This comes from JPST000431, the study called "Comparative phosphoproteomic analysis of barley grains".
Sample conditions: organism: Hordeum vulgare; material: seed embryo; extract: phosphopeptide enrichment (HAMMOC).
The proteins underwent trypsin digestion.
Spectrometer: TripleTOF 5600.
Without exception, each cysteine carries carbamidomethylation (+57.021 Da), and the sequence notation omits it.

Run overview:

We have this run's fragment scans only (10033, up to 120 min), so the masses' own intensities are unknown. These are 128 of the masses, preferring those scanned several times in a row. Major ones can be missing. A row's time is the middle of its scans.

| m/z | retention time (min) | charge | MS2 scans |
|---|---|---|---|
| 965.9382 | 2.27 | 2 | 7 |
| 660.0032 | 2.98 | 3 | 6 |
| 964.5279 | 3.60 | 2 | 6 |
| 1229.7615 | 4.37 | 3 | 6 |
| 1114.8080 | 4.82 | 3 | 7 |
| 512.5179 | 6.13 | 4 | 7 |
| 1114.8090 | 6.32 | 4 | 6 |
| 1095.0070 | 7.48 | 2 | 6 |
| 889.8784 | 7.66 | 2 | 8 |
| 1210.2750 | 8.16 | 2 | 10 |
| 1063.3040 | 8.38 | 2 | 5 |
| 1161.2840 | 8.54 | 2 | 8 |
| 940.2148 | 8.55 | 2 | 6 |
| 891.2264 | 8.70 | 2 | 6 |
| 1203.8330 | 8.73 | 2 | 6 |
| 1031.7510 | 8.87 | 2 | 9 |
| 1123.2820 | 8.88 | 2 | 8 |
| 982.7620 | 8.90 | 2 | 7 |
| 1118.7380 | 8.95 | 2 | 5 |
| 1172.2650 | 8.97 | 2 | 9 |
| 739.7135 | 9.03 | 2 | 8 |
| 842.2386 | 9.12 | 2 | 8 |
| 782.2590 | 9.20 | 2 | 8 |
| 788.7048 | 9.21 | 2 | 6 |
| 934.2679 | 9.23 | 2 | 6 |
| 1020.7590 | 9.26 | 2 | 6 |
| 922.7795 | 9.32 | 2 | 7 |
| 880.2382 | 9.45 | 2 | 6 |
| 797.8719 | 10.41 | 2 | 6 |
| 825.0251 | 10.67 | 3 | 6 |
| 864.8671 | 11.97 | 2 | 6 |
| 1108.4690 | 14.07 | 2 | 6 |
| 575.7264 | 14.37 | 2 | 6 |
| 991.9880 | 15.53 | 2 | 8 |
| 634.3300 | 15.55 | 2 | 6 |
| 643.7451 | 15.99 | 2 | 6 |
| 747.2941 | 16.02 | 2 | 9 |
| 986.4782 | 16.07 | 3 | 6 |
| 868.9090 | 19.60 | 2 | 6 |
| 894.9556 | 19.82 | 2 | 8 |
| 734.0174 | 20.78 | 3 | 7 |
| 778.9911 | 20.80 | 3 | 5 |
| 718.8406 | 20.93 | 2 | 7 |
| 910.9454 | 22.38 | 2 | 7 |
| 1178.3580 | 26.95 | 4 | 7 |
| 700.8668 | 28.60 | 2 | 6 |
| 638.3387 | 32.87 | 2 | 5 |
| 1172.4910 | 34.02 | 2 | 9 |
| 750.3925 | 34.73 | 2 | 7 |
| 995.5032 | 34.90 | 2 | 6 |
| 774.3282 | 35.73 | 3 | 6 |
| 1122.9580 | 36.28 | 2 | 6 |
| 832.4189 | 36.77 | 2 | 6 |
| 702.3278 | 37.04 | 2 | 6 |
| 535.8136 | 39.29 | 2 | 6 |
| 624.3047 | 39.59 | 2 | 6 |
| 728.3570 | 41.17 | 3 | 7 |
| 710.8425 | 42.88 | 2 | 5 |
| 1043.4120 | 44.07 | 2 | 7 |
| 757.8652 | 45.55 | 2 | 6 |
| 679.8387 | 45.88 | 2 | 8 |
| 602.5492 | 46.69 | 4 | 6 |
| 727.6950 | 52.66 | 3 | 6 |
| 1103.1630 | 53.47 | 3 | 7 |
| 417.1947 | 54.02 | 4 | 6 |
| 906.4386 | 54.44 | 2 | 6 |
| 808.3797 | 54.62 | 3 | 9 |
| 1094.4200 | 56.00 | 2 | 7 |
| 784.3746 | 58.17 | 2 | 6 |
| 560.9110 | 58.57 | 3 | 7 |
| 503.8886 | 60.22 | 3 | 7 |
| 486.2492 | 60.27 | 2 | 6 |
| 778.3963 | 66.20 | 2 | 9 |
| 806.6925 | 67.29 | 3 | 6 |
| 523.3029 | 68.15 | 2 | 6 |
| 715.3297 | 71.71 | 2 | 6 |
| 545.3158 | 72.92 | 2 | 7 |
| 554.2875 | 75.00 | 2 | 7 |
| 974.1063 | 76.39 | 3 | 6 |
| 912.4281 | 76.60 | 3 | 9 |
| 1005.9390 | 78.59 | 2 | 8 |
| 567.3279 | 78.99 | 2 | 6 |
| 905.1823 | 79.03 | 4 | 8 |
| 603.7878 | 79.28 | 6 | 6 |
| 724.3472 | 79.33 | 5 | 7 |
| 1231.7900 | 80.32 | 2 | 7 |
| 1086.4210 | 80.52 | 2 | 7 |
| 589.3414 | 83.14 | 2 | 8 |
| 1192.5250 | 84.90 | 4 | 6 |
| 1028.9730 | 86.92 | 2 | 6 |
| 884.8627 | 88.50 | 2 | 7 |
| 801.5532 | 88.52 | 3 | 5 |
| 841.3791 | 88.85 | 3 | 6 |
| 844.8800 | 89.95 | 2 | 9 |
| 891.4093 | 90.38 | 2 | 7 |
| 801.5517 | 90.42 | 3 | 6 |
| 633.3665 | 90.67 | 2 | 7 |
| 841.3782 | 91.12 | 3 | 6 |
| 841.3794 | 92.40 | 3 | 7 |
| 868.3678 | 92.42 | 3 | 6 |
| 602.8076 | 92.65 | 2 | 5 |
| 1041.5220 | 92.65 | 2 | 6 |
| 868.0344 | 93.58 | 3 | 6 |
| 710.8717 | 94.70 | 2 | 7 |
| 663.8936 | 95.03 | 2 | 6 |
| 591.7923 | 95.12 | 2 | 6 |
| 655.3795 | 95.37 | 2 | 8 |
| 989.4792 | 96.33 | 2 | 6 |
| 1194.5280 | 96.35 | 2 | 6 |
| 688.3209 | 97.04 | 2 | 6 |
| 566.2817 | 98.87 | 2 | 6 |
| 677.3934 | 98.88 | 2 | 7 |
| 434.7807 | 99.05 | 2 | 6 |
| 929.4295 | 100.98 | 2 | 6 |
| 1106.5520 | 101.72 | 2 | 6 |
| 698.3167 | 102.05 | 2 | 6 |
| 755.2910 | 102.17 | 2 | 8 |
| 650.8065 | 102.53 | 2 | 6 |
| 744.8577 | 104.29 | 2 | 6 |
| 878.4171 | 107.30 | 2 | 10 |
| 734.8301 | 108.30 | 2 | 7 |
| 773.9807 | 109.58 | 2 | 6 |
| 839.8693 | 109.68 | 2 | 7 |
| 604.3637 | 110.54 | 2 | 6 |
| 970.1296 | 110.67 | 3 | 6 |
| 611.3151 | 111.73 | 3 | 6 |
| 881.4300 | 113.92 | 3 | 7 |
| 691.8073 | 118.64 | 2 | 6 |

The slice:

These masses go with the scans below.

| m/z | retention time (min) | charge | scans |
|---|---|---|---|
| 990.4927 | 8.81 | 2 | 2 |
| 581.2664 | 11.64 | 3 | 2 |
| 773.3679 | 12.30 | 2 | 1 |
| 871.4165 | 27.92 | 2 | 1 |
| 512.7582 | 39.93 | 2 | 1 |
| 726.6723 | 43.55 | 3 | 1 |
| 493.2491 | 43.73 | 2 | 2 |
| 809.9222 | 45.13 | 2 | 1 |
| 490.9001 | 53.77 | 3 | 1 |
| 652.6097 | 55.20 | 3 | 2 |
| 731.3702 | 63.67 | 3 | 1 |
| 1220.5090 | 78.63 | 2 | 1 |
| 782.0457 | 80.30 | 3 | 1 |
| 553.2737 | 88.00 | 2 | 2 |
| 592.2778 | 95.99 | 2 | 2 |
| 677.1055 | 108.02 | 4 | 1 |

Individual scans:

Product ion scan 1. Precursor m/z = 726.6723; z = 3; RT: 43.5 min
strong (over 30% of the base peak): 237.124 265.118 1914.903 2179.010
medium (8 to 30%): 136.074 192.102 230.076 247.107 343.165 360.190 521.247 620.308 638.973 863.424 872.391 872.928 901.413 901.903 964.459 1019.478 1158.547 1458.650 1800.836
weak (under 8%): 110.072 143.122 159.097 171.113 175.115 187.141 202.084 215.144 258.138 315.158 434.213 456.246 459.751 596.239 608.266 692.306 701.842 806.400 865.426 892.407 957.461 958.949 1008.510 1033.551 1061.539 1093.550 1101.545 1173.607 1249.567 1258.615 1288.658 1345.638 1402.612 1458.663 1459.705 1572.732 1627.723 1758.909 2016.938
Peptide: YTIGGDLGGGEGHTGWVSCVR
Reliability: 99%
Other contenders: none
Peak assignments: y3 = 434.213 | y4 = 521.247 | y5 = 620.308 | y6 = 806.400 | y7 = 863.424 | y8 = 964.459 | y9 = 1101.545 | y10 = 1158.547 | y14 = 1458.650 | y17²⁺ = 872.391 | y18 = 1800.836 | y19²⁺ = 957.461 | b2 = 265.118 | y13-H2O²⁺ = 692.306 | y18-NH3²⁺ = 892.407 | b2-H2O = 247.107 | b3-H2O = 360.190 | a2 = 237.124 | internal IG = 171.113 | internal GGD = 230.076 | imm(H) = 110.072 | imm(Y) = 136.074

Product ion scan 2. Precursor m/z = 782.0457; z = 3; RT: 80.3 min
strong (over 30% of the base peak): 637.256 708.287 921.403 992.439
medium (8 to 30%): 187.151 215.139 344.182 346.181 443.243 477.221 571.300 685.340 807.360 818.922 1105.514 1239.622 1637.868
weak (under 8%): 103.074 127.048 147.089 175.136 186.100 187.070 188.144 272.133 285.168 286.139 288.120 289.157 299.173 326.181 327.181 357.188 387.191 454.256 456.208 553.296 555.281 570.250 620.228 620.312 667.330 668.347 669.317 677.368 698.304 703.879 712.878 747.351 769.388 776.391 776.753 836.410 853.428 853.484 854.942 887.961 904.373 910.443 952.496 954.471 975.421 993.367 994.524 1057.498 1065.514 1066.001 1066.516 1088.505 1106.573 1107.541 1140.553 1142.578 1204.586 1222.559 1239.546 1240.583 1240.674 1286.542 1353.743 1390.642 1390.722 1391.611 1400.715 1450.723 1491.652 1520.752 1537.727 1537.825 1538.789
Peptide: TIEVQNPATGEVLANVACMGNR
Reliability: 90%
Other contenders: none
Peak assignments: y2 = 289.157 | y3 = 346.181 | y4 = 477.221 | y5 = 637.256 | y6 = 708.287 | y7 = 807.360 | y8 = 921.403 | y9 = 992.439 | y10 = 1105.514 | y11 = 1204.586 | y12²⁺ = 667.330 | y13 = 1390.642 | y20²⁺ = 1065.514 | b2 = 215.139 | b3 = 344.182 | b4 = 443.243 | b5 = 571.300 | b6 = 685.340 | b8 = 853.428 | b9 = 954.471 | b11 = 1140.553 | b12 = 1239.622 | y2-NH3 = 272.133 | y5-NH3 = 620.228 | y8-NH3 = 904.373 | y9-NH3 = 975.421 | y10-NH3 = 1088.505 | b5-H2O = 553.296 | b8-NH3 = 836.410 | b15-NH3 = 1520.752 | internal GE = 187.070 | internal GEV = 286.139 | internal TGE = 288.120 | internal PATGE = 456.208

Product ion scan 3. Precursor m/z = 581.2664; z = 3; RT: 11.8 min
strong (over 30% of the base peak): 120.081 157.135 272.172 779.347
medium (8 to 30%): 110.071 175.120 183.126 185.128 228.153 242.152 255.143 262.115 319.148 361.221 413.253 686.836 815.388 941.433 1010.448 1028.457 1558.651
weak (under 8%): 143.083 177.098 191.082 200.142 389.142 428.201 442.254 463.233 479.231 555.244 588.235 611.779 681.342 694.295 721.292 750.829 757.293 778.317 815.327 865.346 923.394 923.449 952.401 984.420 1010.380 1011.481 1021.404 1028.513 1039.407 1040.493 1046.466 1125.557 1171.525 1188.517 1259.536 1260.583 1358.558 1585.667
Peptide: LAGFNLSSSSHTST[Phospho]PR
Reliability: 60%
Other contenders: LAGFNLSSSSHTS[Phospho]TPR (20%); LAGFNLSSSSHT[Phospho]STPR (10%)
Peak assignments (best match): y1 = 175.120 | y2 = 272.172 | y6 = 778.317 | y7 = 865.346 | y8 = 952.401 | y9 = 1039.407 | y13²⁺ = 750.829 | y14²⁺ = 779.347 | b2 = 185.128 | b3 = 242.152 | y2-NH3 = 255.143 | y9-H3PO4 = 941.433 | y9-H2O = 1021.404 | y10-H3PO4 = 1028.457 | b14-H3PO4²⁺ = 686.836 | a2 = 157.135 | imm(H) = 110.071 | imm(F) = 120.081

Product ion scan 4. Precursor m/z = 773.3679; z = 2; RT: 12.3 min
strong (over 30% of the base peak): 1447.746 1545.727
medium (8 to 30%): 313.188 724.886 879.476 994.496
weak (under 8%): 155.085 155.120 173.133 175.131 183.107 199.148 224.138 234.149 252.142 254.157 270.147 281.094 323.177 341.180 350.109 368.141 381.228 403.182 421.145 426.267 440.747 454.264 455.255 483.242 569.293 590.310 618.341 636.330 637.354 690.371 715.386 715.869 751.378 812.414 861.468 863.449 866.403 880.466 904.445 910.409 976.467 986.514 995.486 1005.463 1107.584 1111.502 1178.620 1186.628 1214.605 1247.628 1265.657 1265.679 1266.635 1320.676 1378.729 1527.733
Peptide: S[Phospho]LSALDSRPGTFSK
Reliability: 99%
Other contenders: none
Peak assignments: y2 = 234.149 | y6 = 636.330 | y8 = 879.476 | y9 = 994.496 | y10 = 1107.584 | y11 = 1178.620 | y12 = 1265.657 | y13 = 1378.729 | b2 = 281.094 | b8 = 910.409 | y8-H2O = 861.468 | y9-H2O = 976.467 | y12-H2O = 1247.628 | b3-H3PO4 = 270.147 | b3-H2O = 350.109 | b4-H3PO4 = 341.180 | b4-H2O = 421.145 | b5-H3PO4 = 454.264 | b6-H3PO4 = 569.293 | b8-H3PO4 = 812.414 | b12-H3PO4 = 1214.605

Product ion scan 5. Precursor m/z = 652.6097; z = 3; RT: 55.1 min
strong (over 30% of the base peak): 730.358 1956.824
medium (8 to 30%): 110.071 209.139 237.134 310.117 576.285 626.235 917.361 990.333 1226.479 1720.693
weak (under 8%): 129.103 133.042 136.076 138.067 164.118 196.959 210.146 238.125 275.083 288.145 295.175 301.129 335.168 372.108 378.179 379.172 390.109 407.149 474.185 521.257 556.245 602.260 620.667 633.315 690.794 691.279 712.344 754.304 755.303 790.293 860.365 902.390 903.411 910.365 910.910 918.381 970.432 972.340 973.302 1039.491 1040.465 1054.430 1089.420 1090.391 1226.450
Peptide: HVCNDQYHGDPGPTCAK
Reliability: 99%
Other contenders: none
Peak assignments: y3 = 378.179 | y5 = 576.285 | y7 = 730.358 | y9 = 902.390 | b2 = 237.134 | b5 = 626.235 | b6 = 754.304 | b7 = 917.361 | b8 = 1054.430 | b10 = 1226.450 | y1-H2O = 129.103 | y7-H2O = 712.344 | b15-H2O = 1720.693 | a2 = 209.139 | internal HGD = 310.117 | internal CND = 390.109 | imm(H) = 110.071 | imm(C(cam)) = 133.042 | imm(Y) = 136.076

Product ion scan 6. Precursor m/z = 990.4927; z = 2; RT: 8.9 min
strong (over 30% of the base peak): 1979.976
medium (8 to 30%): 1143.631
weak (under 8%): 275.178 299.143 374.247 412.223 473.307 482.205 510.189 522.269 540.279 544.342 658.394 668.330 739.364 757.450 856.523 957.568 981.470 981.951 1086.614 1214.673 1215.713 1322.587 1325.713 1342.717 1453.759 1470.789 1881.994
Peptide: TGS[Phospho]ALQQAGETVVNAVVGAK
Reliability: 55%
Other contenders: T[Phospho]GSALQQAGETVVNAVVGAK (40%)
Peak assignments (best match): y5 = 473.307 | y6 = 544.342 | y7 = 658.394 | y8 = 757.450 | y9 = 856.523 | y10 = 957.568 | y11 = 1086.614 | y12 = 1143.631 | y13 = 1214.673 | y14 = 1342.717 | y15 = 1470.789 | b5 = 510.189 | b13 = 1322.587 | y14-NH3 = 1325.713 | y15-NH3 = 1453.759 | b5-H3PO4 = 412.223 | b6-H3PO4 = 540.279 | b7-H3PO4 = 668.330 | b8-H3PO4 = 739.364 | prec-H2O²⁺ = 981.470 | prec = 1979.976

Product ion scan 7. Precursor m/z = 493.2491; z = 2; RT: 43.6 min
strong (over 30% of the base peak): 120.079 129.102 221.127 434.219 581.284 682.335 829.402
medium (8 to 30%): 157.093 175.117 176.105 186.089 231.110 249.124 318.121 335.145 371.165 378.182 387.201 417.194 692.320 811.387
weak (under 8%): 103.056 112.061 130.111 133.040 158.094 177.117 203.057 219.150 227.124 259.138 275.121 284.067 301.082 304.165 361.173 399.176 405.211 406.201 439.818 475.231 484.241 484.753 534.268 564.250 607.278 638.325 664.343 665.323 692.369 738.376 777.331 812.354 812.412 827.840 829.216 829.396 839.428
Peptide: GVFTFVCR
Reliability: 99%
Other contenders: none
Peak assignments: y1 = 175.117 | y2 = 335.145 | y3 = 434.219 | y4 = 581.284 | y5 = 682.335 | y6 = 829.402 | b3 = 304.165 | b4 = 405.211 | b7 = 811.387 | y1-NH3 = 158.094 | y2-NH3 = 318.121 | y3-NH3 = 417.194 | y4-NH3 = 564.250 | y6-H2O²⁺ = 406.201 | b4-H2O = 387.201 | b5-H2O = 534.268 | a2 = 129.102 | prec-H2O²⁺ = 484.241 | internal FT-CO = 221.127 | internal FT = 249.124 | imm(F) = 120.079

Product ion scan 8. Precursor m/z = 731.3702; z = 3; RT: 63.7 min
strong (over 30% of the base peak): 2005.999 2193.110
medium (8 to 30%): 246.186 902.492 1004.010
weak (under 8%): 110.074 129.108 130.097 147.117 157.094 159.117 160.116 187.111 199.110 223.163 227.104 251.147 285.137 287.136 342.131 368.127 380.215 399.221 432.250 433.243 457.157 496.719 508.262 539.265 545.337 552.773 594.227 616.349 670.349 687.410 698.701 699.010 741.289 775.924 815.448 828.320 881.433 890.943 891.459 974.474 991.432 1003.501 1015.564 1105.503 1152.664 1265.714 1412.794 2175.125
Peptide: VSPEDDHFLHLSQAALGEVK
Reliability: 99%
Other contenders: none
Peak assignments: y2 = 246.186 | y4 = 432.250 | y5 = 545.337 | y7 = 687.410 | y8 = 815.448 | y9 = 902.492 | y10 = 1015.564 | y12 = 1265.714 | y13 = 1412.794 | y18 = 2005.999 | y18²⁺ = 1003.501 | b2 = 187.111 | y16-H2O²⁺ = 881.433 | internal SQA = 287.136 | internal PED = 342.131 | internal LGEV = 399.221 | internal PEDD = 457.157 | internal PEDDHF = 741.289

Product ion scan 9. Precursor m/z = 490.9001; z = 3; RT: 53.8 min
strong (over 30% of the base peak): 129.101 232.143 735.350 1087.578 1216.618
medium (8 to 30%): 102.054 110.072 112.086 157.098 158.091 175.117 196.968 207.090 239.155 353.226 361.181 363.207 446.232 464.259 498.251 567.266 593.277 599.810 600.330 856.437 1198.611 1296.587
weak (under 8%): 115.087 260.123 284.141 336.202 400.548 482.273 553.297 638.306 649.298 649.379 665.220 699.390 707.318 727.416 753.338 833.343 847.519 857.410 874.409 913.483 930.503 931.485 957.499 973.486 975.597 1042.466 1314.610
Peptide: GVEPVRPAS[Phospho]HEGR
Reliability: 99%
Other contenders: none
Peak assignments: y1 = 175.117 | y2 = 232.143 | y3 = 361.181 | y4 = 498.251 | y7 = 833.343 | y10²⁺ = 593.277 | y11 = 1314.610 | b2 = 157.098 | b5 = 482.273 | b12 = 1296.587 | y1-NH3 = 158.091 | y5-H3PO4 = 567.266 | y5-H3PO4²⁺ = 284.141 | y6-H3PO4 = 638.306 | y7-H3PO4 = 735.350 | y8-H3PO4²⁺ = 446.232 | y10-H3PO4 = 1087.578 | y11-H3PO4 = 1216.618 | y11-NH3²⁺ = 649.298 | b5-H2O = 464.259 | b12-H3PO4 = 1198.611 | b12-H3PO4²⁺ = 599.810 | a2 = 129.101 | imm(H) = 110.072 | imm(R-NH3) = 112.086

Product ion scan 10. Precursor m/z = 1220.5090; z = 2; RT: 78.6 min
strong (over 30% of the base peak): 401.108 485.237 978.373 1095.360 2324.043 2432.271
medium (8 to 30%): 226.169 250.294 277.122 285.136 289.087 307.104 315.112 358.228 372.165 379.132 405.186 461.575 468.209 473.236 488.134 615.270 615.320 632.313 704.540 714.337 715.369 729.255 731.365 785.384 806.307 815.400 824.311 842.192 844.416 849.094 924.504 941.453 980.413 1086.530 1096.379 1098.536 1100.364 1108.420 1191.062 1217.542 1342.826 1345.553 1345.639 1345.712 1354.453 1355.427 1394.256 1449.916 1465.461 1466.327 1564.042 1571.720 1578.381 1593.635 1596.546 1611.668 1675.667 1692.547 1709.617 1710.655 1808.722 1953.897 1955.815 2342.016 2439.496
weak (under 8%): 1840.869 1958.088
Peptide: NLEGAFVLNQMQPEHDES[Phospho]SSQ
Reliability: 30%
Other contenders: NLEGAFVLNQMQPEHDESSS[Phospho]Q (30%); NLEGAFVLNQMQPEHDESS[Phospho]SQ (30%)
Peak assignments (best match): y4 = 488.134 | y9 = 1095.360 | y11 = 1354.453 | y13 = 1596.546 | y14 = 1709.617 | y15 = 1808.722 | y16 = 1955.815 | y16²⁺ = 978.373 | b5 = 485.237 | b6 = 632.313 | b7 = 731.365 | b10 = 1086.530 | b12 = 1345.639 | b14 = 1571.720 | y12-NH3 = 1465.461 | y14-H3PO4 = 1611.668 | b5-NH3 = 468.209 | b6-NH3 = 615.270 | b7-NH3 = 714.337 | b9-NH3 = 941.453

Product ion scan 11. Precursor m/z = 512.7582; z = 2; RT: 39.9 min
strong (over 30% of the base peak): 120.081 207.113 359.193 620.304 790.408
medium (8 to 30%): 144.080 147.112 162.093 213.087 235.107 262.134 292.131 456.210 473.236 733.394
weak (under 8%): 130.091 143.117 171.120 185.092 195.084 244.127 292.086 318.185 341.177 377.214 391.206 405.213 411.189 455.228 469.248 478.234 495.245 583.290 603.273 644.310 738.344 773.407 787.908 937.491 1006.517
Peptide: SFGLFNPDK
Reliability: 99%
Other contenders: none
Peak assignments: y1 = 147.112 | y3 = 359.193 | y4 = 473.236 | y5 = 620.304 | y6 = 733.394 | y7 = 790.408 | y8 = 937.491 | y8²⁺ = 469.248 | b2 = 235.107 | b3 = 292.131 | b4 = 405.213 | y2-H2O = 244.127 | y3-H2O = 341.177 | y4-H2O = 455.228 | y4-NH3 = 456.210 | y5-NH3 = 603.273 | a2 = 207.113 | internal PD-CO = 185.092 | internal PD = 213.087 | imm(F) = 120.081

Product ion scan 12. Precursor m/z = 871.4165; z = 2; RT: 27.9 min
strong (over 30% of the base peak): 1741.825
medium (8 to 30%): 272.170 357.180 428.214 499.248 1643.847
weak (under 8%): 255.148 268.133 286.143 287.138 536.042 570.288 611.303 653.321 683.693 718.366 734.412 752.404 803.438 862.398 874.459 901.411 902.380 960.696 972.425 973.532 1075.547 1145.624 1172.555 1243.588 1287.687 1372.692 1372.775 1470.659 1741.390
Peptide: [Acetyl]-ATAAAAATVAS[Phospho]PLHDPR
Reliability: 99%
Other contenders: none
Peak assignments: y2 = 272.170 | y8 = 972.425 | y10 = 1172.555 | y11 = 1243.588 | b3 = 286.143 | b4 = 357.180 | b5 = 428.214 | b6 = 499.248 | b7 = 570.288 | b15 = 1470.659 | y2-NH3 = 255.148 | y8-H3PO4 = 874.459 | y9-H3PO4 = 973.532 | y11-H3PO4 = 1145.624 | y13-H3PO4 = 1287.687 | b3-H2O = 268.133 | b8-H2O = 653.321 | b9-H2O = 752.404 | b15-H3PO4 = 1372.692 | prec-H2O²⁺ = 862.398 | prec = 1741.825

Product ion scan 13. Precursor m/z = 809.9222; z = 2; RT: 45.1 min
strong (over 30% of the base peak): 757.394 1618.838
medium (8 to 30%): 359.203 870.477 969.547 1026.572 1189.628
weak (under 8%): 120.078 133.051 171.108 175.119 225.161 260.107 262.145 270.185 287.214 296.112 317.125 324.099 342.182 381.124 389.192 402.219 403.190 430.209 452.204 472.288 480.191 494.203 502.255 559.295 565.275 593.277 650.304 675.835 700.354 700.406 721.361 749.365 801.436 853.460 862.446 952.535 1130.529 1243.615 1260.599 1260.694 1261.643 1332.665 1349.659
Peptide: IGVCYGVIGNNLPSR
Reliability: 50%
Other contenders: IGVCYGVLGNNLPSR (50%)
Peak assignments (best match): y1 = 175.119 | y3 = 359.203 | y4 = 472.288 | y7 = 757.394 | y8 = 870.477 | y9 = 969.547 | y10 = 1026.572 | y11 = 1189.628 | y12 = 1349.659 | b3 = 270.185 | b4 = 430.209 | b5 = 593.277 | b6 = 650.304 | b7 = 749.365 | b8 = 862.446 | y3-NH3 = 342.182 | y8-NH3 = 853.460 | b11-NH3 = 1130.529 | b12-NH3 = 1243.615 | a4 = 402.219 | prec = 1618.838 | internal VC = 260.107 | internal GVC = 317.125 | internal CY = 324.099 | internal CYG = 381.124 | internal GVCY = 480.191

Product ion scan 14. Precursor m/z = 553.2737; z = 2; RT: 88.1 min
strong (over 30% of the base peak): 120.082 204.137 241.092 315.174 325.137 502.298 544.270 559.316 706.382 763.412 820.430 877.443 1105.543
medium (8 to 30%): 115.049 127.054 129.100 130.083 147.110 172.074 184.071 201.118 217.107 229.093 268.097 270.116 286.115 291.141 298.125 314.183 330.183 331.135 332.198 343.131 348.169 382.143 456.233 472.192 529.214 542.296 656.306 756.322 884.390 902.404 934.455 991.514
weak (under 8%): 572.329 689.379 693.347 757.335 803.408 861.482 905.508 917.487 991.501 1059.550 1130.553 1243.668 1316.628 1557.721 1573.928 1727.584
Peptide: GGGGGGGFGGLQGK
Reliability: 99%
Other contenders: none
Peak assignments: y1 = 147.110 | y2 = 204.137 | y3 = 332.198 | y5 = 502.298 | y6 = 559.316 | y7 = 706.382 | y8 = 763.412 | y9 = 820.430 | y10 = 877.443 | y12 = 991.501 | b2 = 115.049 | b3 = 172.074 | b4 = 229.093 | b5 = 286.115 | b6 = 343.131 | b12 = 902.404 | y1-H2O = 129.100 | y3-H2O = 314.183 | y6-NH3 = 542.296 | y9-NH3 = 803.408 | b7-H2O = 382.143 | b8-H2O = 529.214 | b12-H2O = 884.390 | prec-H2O²⁺ = 544.270 | prec = 1105.543 | imm(F) = 120.082

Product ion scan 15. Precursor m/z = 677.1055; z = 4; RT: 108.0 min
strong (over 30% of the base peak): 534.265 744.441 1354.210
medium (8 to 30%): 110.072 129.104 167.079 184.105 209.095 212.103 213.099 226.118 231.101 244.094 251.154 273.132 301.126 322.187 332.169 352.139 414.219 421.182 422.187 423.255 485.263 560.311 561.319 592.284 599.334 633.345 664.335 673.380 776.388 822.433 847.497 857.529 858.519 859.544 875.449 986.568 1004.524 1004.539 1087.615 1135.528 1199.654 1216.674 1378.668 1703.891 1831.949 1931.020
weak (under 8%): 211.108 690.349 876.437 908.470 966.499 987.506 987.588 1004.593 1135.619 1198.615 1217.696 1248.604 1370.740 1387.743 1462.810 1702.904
Peptide: NKPDHALVQMADGLQTELAIHYLK
Reliability: 90%
Other contenders: none
Peak assignments: y3 = 423.255 | y4 = 560.311 | y6 = 744.441 | y7 = 857.529 | y8 = 986.568 | y9 = 1087.615 | y15 = 1702.904 | b5 = 592.284 | b6²⁺ = 332.169 | y1-H2O = 129.104 | y10-H2O²⁺ = 599.334 | b2-NH3 = 226.118 | b3-H2O = 322.187 | internal ADG = 244.094 | internal PDHA = 421.182 | internal PDHAL = 534.265 | imm(H) = 110.072

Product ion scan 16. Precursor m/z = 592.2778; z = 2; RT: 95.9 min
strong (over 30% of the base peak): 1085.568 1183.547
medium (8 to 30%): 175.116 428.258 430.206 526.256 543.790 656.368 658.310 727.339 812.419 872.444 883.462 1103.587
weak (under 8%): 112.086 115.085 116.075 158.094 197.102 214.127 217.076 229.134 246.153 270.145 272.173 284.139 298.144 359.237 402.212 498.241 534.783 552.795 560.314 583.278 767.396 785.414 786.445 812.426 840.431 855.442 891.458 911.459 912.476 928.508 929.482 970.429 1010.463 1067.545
Peptide: GRSELDS[Phospho]LAR
Reliability: 99%
Other contenders: none
Peak assignments: y1 = 175.116 | y2 = 246.153 | y3 = 359.237 | y8 = 970.429 | b2 = 214.127 | b4 = 430.206 | b6 = 658.310 | y1-NH3 = 158.094 | y4-H3PO4 = 428.258 | y6-H3PO4 = 656.368 | y7-H3PO4 = 785.414 | y8-H3PO4 = 872.444 | b2-NH3 = 197.102 | b3-NH3 = 284.139 | b5-NH3 = 526.256 | b7-H3PO4 = 727.339 | b8-H3PO4 = 840.431 | b9-H3PO4 = 911.459 | prec-H2O²⁺ = 583.278 | imm(R-NH3) = 112.086

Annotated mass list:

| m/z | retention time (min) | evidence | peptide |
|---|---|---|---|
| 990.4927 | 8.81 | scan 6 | TGS[Phospho]ALQQAGETVVNAVVGAK (site uncertain) |
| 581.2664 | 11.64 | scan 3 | LAGFNLSSSSHTST[Phospho]PR (site uncertain) |
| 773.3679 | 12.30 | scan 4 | S[Phospho]LSALDSRPGTFSK |
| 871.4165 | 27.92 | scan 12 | [Acetyl]-ATAAAAATVAS[Phospho]PLHDPR |
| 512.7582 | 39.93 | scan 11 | SFGLFNPDK |
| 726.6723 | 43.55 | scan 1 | YTIGGDLGGGEGHTGWVSCVR |
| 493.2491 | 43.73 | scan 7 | GVFTFVCR |
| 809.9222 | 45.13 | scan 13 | IGVCYGVIGNNLPSR (I or L uncertain) |
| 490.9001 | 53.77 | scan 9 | GVEPVRPAS[Phospho]HEGR |
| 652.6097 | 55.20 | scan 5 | HVCNDQYHGDPGPTCAK |
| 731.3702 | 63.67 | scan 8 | VSPEDDHFLHLSQAALGEVK |
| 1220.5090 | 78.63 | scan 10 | NLEGAFVLNQMQPEHDES[Phospho]SSQ (site uncertain) |
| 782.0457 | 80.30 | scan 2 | TIEVQNPATGEVLANVACMGNR |
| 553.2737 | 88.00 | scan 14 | GGGGGGGFGGLQGK |
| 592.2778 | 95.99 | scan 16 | GRSELDS[Phospho]LAR |
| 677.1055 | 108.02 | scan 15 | NKPDHALVQMADGLQTELAIHYLK |